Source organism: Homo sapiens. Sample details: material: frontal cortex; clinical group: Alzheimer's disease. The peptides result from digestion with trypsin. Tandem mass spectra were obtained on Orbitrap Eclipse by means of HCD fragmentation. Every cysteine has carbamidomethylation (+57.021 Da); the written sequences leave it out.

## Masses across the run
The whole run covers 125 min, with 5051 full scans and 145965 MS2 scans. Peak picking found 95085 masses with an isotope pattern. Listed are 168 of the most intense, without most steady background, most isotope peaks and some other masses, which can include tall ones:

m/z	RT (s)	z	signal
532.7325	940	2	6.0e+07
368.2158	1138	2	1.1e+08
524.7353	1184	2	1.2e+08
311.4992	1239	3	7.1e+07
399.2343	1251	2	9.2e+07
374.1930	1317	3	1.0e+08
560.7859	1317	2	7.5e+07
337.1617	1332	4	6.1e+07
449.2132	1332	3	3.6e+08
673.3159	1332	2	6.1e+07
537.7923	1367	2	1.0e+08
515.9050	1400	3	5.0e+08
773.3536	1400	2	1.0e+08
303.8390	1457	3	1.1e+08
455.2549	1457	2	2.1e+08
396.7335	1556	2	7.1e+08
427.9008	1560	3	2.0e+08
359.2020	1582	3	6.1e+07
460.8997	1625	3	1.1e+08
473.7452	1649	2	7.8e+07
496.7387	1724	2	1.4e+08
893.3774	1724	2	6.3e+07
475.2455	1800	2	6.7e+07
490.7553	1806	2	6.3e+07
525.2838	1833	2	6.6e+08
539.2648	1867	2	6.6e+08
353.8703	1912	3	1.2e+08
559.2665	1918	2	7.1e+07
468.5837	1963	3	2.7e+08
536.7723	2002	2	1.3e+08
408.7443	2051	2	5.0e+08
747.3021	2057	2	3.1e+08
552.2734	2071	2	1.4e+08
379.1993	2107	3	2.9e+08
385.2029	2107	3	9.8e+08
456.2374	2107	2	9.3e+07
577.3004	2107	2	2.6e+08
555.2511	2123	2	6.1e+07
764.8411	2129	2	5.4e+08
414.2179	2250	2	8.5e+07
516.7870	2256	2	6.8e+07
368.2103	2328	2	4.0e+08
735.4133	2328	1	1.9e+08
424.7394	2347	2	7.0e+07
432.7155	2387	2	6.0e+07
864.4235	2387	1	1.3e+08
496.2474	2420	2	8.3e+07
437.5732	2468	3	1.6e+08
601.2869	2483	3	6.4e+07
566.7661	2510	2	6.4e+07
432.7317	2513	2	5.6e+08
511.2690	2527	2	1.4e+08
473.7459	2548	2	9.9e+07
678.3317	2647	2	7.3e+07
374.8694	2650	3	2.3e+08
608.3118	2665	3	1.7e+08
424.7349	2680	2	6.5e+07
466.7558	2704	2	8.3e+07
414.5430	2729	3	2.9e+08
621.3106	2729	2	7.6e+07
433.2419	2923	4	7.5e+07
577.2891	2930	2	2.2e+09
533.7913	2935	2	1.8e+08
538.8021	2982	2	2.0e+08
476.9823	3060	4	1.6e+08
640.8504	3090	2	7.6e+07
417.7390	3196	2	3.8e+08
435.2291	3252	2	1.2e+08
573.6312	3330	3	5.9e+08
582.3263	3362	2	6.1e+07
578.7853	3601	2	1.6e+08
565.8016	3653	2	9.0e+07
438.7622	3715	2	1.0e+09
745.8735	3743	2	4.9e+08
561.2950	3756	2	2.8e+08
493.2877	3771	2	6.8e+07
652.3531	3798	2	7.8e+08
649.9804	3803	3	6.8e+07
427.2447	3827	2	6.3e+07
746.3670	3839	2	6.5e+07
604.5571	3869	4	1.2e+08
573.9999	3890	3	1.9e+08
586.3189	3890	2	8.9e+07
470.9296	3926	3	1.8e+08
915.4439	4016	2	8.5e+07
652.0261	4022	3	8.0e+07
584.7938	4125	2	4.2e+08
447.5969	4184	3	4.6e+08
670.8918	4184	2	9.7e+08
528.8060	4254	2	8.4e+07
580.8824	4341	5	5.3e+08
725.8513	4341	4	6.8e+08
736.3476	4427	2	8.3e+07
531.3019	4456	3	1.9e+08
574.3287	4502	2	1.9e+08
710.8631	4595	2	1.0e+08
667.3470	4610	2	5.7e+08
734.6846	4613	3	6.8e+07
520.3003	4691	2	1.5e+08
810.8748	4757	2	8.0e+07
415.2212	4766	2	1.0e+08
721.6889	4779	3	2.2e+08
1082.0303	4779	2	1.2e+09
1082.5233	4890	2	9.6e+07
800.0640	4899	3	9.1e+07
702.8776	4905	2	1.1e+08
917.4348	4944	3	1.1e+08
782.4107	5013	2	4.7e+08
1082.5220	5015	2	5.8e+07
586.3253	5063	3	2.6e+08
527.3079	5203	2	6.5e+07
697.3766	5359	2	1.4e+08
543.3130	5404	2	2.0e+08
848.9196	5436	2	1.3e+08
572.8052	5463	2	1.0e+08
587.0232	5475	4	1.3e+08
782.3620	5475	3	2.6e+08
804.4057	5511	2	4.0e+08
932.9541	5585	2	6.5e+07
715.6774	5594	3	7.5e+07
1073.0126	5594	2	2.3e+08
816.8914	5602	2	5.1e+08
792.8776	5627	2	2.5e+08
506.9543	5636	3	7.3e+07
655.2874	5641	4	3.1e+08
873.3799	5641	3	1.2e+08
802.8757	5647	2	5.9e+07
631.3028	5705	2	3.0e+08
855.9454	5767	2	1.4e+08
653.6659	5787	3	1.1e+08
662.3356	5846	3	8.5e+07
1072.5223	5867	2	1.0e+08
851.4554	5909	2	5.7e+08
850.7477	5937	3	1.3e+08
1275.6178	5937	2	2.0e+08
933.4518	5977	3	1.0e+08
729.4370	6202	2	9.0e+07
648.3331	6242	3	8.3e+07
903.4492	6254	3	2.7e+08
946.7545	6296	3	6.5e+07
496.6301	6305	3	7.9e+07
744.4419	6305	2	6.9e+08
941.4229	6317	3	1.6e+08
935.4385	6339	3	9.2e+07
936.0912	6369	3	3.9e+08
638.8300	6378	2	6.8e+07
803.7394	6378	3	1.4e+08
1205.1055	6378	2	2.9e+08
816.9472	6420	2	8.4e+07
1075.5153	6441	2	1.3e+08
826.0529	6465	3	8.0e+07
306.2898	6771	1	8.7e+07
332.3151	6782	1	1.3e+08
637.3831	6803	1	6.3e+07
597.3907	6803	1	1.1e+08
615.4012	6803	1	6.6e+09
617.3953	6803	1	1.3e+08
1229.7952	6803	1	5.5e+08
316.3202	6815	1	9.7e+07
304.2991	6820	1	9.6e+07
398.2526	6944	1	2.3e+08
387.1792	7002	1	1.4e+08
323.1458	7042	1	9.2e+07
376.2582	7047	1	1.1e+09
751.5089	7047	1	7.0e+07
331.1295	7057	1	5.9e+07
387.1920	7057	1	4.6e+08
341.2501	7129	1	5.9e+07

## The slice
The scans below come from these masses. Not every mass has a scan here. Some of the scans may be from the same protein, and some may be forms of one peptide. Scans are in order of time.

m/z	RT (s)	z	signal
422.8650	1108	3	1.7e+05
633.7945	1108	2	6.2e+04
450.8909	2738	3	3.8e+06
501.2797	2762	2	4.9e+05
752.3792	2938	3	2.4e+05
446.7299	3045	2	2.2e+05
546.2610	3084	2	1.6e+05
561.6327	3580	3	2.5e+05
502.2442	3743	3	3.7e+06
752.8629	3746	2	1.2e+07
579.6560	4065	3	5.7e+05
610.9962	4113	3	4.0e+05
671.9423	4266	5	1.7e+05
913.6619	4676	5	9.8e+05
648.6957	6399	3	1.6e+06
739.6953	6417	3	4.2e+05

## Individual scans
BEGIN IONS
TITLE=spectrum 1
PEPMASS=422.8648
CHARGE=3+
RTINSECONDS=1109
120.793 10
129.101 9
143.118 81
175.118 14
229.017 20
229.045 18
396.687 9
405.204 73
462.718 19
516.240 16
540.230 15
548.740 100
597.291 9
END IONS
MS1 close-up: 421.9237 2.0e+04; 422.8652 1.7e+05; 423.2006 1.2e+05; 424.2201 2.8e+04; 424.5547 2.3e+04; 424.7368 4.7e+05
Best match: GLGDDHRPEDR
Estimated confidence: 99%
Source protein: Junctophilin-3 (JPH3, Q8WXH2)
Fragment annotation: 143.118 is a2 | 175.118 is y1 | 396.687 is y6-NH3^2 | 405.204 is y6^2 | 462.718 is y7^2 | 516.240 is y4 | 540.230 is y9-NH3^2 | 548.740 is y9^2

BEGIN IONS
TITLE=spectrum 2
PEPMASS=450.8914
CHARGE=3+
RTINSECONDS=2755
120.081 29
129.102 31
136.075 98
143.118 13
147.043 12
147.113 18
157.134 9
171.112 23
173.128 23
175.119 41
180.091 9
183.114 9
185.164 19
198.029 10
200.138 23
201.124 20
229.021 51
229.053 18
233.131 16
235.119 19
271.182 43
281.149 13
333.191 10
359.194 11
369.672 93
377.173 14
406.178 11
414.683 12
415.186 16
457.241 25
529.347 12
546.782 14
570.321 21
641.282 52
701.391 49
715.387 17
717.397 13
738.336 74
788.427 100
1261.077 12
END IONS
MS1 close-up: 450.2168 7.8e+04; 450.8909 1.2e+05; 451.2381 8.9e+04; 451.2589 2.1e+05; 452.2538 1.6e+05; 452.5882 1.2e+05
Best match: unknown

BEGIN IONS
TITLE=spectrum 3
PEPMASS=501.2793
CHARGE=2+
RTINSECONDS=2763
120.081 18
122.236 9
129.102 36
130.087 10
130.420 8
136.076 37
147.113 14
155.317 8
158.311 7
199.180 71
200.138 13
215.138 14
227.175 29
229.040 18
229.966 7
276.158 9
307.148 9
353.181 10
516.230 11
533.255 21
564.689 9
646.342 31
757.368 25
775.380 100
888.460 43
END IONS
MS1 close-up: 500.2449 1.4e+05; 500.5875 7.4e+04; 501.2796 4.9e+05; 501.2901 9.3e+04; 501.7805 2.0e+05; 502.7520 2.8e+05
Best match: LLELQEEK
Estimated confidence: 99%
Source protein: Junctophilin-3 (JPH3, Q8WXH2)
Fragment annotation: 129.102 is y1-H2O | 130.087 is y1-NH3 | 147.113 is y1 | 199.180 is a2 | 227.175 is b2 | 276.158 is y2 | 516.230 is y4-NH3 | 533.255 is y4 | 646.342 is y5 | 757.368 is y6-H2O | 775.380 is y6 | 888.460 is y7

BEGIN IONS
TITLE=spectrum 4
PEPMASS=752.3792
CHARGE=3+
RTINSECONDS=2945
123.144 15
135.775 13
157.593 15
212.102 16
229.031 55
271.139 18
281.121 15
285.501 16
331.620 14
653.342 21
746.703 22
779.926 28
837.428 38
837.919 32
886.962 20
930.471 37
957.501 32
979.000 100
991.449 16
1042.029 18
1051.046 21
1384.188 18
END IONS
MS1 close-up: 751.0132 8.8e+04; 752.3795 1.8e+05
Best match: GPGSPSVDSSSVTTVPRPSTPSR
Estimated confidence: 90%
Source protein: FHF complex subunit HOOK-interacting protein 1B (FHIP1B, Q8N612)
Fragment annotation: 212.102 is b3 | 281.121 is b4-H2O | 746.703 is parent-NH3^3 | 779.926 is y15^2 | 837.428 is y16^2 | 886.962 is y17^2 | 930.471 is y18^2 | 979.000 is y19^2 | 1042.029 is y21-H2O^2 | 1051.046 is y21^2

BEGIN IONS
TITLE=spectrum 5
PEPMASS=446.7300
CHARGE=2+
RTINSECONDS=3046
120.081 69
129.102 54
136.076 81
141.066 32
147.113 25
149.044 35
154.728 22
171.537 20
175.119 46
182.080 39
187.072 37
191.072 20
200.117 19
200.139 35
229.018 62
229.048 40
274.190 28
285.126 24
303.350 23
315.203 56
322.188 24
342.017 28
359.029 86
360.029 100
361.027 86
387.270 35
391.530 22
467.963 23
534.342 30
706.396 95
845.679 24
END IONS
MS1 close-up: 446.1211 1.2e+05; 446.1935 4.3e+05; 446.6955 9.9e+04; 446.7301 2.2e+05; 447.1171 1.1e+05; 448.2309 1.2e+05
Best match: ADGDFLVR
Estimated confidence: 99%
Source protein: SHC-transforming protein 2 (SHC2, P98077)
Fragment annotation: 120.081 is F immonium | 175.119 is y1 | 187.072 is b2 | 274.190 is y2 | 387.270 is y3 | 534.342 is y4 | 706.396 is y6

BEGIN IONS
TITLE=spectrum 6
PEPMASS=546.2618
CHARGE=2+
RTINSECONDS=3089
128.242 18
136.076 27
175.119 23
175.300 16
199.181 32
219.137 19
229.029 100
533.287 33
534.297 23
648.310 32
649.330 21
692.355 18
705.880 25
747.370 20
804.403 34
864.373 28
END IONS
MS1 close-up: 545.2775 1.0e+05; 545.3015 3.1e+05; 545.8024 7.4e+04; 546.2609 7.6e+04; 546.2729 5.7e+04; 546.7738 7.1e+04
Best match: DATGVDINMR
Estimated confidence: 99%
Source protein: Adenylate cyclase type 2 (ADCY2, Q08462)
Fragment annotation: 175.119 is y1 | 533.287 is y4 | 648.310 is y5 | 747.370 is y6 | 804.403 is y7

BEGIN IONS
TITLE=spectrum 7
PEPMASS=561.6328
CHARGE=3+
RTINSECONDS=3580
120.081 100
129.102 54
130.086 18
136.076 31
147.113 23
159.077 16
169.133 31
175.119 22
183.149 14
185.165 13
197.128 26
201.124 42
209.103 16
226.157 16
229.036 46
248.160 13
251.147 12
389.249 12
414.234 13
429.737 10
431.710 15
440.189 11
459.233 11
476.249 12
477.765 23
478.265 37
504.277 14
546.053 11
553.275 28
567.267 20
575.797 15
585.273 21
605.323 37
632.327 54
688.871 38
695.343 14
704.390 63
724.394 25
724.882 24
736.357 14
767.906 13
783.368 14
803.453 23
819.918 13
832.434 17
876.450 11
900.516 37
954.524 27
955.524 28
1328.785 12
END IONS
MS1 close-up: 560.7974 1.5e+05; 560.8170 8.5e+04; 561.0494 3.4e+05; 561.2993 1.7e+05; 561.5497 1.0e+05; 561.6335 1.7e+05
Best match: AHFQTPTPVVTDTLR
Estimated confidence: 99%
Source protein: Isoform 5 of Autophagy-related protein 13 (ATG13, O75143-5)
Fragment annotation: 120.081 is F immonium | 175.119 is y1 | 209.103 is b2 | 389.249 is y3 | 431.710 is b8-H2O^2 | 504.277 is y4 | 567.267 is b5-H2O | 585.273 is b5 | 605.323 is y5 | 704.390 is y6 | 783.368 is b7 | 803.453 is y7 | 900.516 is y8

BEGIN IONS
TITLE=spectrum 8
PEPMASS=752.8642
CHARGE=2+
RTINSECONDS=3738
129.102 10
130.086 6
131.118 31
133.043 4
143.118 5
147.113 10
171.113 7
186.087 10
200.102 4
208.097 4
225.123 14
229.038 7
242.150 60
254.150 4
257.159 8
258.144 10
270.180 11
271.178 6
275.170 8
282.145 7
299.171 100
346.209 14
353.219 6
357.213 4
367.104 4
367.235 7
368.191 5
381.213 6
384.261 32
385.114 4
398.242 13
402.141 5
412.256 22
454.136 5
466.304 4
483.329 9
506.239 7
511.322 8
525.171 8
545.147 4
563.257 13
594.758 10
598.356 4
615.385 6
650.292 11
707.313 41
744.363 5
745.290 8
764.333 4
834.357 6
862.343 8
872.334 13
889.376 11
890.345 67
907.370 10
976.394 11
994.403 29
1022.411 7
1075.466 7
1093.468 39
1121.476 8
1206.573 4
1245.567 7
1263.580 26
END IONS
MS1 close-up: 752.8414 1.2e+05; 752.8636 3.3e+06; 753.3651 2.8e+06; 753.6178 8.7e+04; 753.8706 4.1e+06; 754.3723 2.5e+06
Best match: LQGVVSWGDGCAQK
Estimated confidence: 99%
Source protein: Serine protease 1 (PRSS1, P07477)
Fragment annotation: 129.102 is y1-H2O | 130.086 is y1-NH3 | 133.043 is C(cam) immonium | 147.113 is y1 | 225.123 is b2-NH3 | 242.150 is b2 | 257.159 is y2-H2O | 258.144 is y2-NH3 | 271.178 is a3 | 275.170 is y2 | 282.145 is b3-NH3 | 299.171 is b3 | 346.209 is y3 | 381.213 is b4-NH3 | 398.242 is b4 | 506.239 is y4 | 563.257 is y5 | 1245.567 is y12-H2O | 1263.580 is y12

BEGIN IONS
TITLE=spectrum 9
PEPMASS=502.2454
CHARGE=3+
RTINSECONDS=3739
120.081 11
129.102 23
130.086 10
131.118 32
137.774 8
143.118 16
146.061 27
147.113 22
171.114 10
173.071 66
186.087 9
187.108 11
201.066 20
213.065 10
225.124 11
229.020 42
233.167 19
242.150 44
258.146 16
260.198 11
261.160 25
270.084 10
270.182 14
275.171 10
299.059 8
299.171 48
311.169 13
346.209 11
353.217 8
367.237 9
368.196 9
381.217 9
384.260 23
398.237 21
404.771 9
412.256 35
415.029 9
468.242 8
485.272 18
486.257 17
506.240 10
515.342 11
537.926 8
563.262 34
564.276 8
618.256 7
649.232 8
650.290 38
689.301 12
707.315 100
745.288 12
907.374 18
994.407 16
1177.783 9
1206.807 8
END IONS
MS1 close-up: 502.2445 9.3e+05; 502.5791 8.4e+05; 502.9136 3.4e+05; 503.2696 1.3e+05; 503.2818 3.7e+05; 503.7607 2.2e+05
The same neutral mass as scan 8, at another charge and at about the same time. The peaks in common include scan 8's b2, b3, b4, y1, y2, y3, y4 and y5.
Best match: LQGVVSWGDGCAQK
Estimated confidence: 99%
Source protein: Serine protease 1 (PRSS1, P07477)
Fragment annotation: 129.102 is y1-H2O | 130.086 is y1-NH3 | 147.113 is y1 | 225.124 is b2-NH3 | 242.150 is b2 | 258.146 is y2-NH3 | 275.171 is y2 | 299.171 is b3 | 346.209 is y3 | 381.217 is b4-NH3 | 398.237 is b4 | 506.240 is y4 | 563.262 is y5

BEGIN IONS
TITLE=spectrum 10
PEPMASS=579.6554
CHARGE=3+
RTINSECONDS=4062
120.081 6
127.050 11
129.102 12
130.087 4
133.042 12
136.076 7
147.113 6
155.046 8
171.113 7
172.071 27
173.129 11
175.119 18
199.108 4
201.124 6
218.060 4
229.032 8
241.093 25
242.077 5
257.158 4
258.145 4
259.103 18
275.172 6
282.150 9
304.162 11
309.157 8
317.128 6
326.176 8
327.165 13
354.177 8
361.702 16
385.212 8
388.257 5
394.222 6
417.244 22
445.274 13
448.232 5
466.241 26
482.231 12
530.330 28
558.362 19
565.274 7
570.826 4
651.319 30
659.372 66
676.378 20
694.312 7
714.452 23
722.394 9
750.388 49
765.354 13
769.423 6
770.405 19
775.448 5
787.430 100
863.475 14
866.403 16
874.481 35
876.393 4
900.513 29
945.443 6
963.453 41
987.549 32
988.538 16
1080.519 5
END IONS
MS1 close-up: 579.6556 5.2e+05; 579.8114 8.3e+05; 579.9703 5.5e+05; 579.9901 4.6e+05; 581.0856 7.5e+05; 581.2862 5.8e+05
Best match: VGVHSGNVLCGVIGLQK
Estimated confidence: 99%
Source protein: Adenylate cyclase type 2 (ADCY2, Q08462)
Fragment annotation: 129.102 is a2 | 130.087 is y1-NH3 | 133.042 is C(cam) immonium | 147.113 is y1 | 258.145 is y2-NH3 | 275.172 is y2 | 317.128 is internal CGV | 388.257 is y3 | 445.274 is y4 | 558.362 is y5 | 651.319 is b7 | 714.452 is y7 | 722.394 is a8 | 750.388 is b8 | 863.475 is b9 | 874.481 is y8 | 1080.519 is b11
Probably co-isolated: GNSLQEILER, charge 2, m/z 579.81; its peaks: 172.071 is b2 | 175.119 is y1 | 259.103 is b3 | 304.162 is y2 | 417.244 is y3 | 530.330 is y4 | 659.372 is y5 | 787.430 is y6 | 900.513 is y7 | 987.549 is y8

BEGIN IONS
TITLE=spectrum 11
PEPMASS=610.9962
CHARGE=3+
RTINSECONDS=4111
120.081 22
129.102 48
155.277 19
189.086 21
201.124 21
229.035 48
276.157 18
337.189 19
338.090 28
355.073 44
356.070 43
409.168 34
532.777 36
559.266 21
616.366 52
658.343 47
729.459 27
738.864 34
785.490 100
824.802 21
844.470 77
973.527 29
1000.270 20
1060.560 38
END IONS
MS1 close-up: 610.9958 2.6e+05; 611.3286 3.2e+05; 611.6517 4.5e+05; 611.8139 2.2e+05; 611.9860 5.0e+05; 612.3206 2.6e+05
Best match: AEKTEVLSEDLLQVEK
Estimated confidence: 99%
Source protein: Rho GTPase-activating protein 44 (ARHGAP44, Q17R89)
Fragment annotation: 129.102 is y1-H2O | 276.157 is y2 | 559.266 is b5 | 616.366 is y5 | 658.343 is b6 | 729.459 is y6 | 844.470 is y7 | 973.527 is y8 | 1060.560 is y9

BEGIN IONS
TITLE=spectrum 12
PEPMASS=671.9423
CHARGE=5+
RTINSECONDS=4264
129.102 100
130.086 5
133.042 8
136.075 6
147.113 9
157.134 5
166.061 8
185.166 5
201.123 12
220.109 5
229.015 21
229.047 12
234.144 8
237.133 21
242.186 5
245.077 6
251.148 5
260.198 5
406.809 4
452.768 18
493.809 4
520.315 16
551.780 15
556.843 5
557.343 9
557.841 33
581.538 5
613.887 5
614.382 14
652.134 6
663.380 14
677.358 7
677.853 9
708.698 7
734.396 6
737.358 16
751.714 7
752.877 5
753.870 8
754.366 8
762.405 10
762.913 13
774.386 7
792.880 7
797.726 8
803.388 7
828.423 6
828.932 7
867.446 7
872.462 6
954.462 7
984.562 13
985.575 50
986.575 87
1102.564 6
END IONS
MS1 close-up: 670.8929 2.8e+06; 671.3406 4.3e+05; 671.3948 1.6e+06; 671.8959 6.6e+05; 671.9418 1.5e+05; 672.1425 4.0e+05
Best match: VHISSVTLEHLN(deam)GAYKVEEGDGDIRDPYLK
Estimated confidence: 85%
Other contenders: VHISSVTLEHLNGAYKVEEGDGDIRDPYLK as its M+1 isotope (5%)
The 1 Da shift has two readings: isotope or deamidation.
Source protein: Adenylate cyclase type 2 (ADCY2, Q08462)
Fragment annotation (top candidate): 129.102 is y1-H2O | 130.086 is y1-NH3 | 136.075 is Y immonium | 147.113 is y1 | 237.133 is b2 | 242.186 is y2-H2O | 260.198 is y2 | 452.768 is y7^2 | 520.315 is y4 | 652.134 is y29^5 | 751.714 is y20^3 | 753.870 is y13^2 | 754.366 is y13^2+i | 803.388 is y14^2 | 867.446 is y15^2

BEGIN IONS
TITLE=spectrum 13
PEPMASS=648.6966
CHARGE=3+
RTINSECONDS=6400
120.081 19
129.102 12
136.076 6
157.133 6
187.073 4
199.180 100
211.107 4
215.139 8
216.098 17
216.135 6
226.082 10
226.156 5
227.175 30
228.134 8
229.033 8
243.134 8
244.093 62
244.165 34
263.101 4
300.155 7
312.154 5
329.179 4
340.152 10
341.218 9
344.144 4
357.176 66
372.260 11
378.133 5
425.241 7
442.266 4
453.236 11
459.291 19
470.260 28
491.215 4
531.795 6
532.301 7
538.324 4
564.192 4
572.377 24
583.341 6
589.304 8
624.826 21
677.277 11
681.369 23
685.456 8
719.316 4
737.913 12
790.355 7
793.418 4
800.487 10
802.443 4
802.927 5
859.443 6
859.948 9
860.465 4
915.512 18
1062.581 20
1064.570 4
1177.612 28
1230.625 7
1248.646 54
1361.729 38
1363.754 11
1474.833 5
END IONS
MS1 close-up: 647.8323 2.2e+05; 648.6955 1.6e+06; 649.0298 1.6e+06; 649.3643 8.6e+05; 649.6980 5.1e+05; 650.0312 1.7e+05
Best match: LLNEIIADFDDLLSKPK
Estimated confidence: 99%
Source protein: Adenylate cyclase type 2 (ADCY2, Q08462)
Fragment annotation: 120.081 is F immonium | 129.102 is y1-H2O | 187.073 is internal AD | 199.180 is a2 | 215.139 is internal EI-CO | 216.098 is internal NE-CO | 216.135 is internal SK | 226.082 is internal NE-H2O | 226.156 is y2-H2O | 227.175 is b2 | 228.134 is internal LN | 243.134 is internal EI | 244.093 is internal NE | 244.165 is y2 | 263.101 is internal DF | 300.155 is internal IAD | 341.218 is b3 | 344.144 is internal DDL | 357.176 is internal LNE | 372.260 is y3 | 442.266 is y4-NH3 | 453.236 is b4-NH3 | 459.291 is y4 | 470.260 is b4 | 491.215 is internal FDDL | 531.795 is y9^2 | 532.301 is y9^2+i | 572.377 is y5 | 583.341 is b5 | 589.304 is y10^2 | 624.826 is y11^2 | 681.369 is y12^2 | 685.456 is y6 | 737.913 is y13^2 | 793.418 is y14-H2O^2 | 800.487 is y7 | 915.512 is y8 | 1062.581 is y9 | 1177.612 is y10 | 1230.625 is y11-H2O | 1248.646 is y11 | 1361.729 is y12

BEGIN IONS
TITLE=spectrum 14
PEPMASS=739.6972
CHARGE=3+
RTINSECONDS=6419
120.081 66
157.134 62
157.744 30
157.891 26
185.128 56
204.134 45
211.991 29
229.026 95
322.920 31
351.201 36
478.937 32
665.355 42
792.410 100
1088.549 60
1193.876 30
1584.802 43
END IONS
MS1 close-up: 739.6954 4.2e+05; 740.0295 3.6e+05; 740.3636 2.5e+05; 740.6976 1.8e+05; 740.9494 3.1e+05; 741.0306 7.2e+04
Best match: LASDCSPGELVHMLNELFGK
Estimated confidence: 90%
Source protein: Adenylate cyclase type 2 (ADCY2, Q08462)
Fragment annotation: 120.081 is F immonium | 157.134 is a2 | 185.128 is b2 | 204.134 is y2 | 351.201 is y3 | 792.410 is y14^2 | 1088.549 is y9

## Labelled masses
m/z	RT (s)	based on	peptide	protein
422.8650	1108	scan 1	GLGDDHRPEDR	JPH3
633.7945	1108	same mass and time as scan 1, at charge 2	GLGDDHRPEDR	JPH3
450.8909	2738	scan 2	unassigned	-
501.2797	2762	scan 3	LLELQEEK	JPH3
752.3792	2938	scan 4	GPGSPSVDSSSVTTVPRPSTPSR	FHIP1B
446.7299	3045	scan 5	ADGDFLVR	SHC2
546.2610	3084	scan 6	DATGVDINMR	ADCY2
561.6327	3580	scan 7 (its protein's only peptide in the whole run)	AHFQTPTPVVTDTLR	ATG13 (rests on one peptide)
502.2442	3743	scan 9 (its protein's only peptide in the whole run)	LQGVVSWGDGCAQK	PRSS1 (rests on one peptide)
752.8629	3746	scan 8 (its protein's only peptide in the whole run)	LQGVVSWGDGCAQK	PRSS1 (rests on one peptide)
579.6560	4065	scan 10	VGVHSGNVLCGVIGLQK	ADCY2
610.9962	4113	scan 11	AEKTEVLSEDLLQVEK	ARHGAP44
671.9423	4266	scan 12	VHISSVTLEHLN(deam)GAYKVEEGDGDIRDPYLK	ADCY2
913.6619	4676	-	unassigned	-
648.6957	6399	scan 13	LLNEIIADFDDLLSKPK	ADCY2
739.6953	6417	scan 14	LASDCSPGELVHMLNELFGK	ADCY2

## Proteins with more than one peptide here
- Scans 1 and 3: 2 peptides of Junctophilin-3 (JPH3, Q8WXH2). These scans cover residues 600-607 and 638-648 of its 748 residues.
- Scans 6, 10, 12, 13 and 14: 5 peptides of Adenylate cyclase type 2 (ADCY2, Q08462). These scans cover residues 302-321, 374-400, 425-454 and 915-931 of its 1091 residues.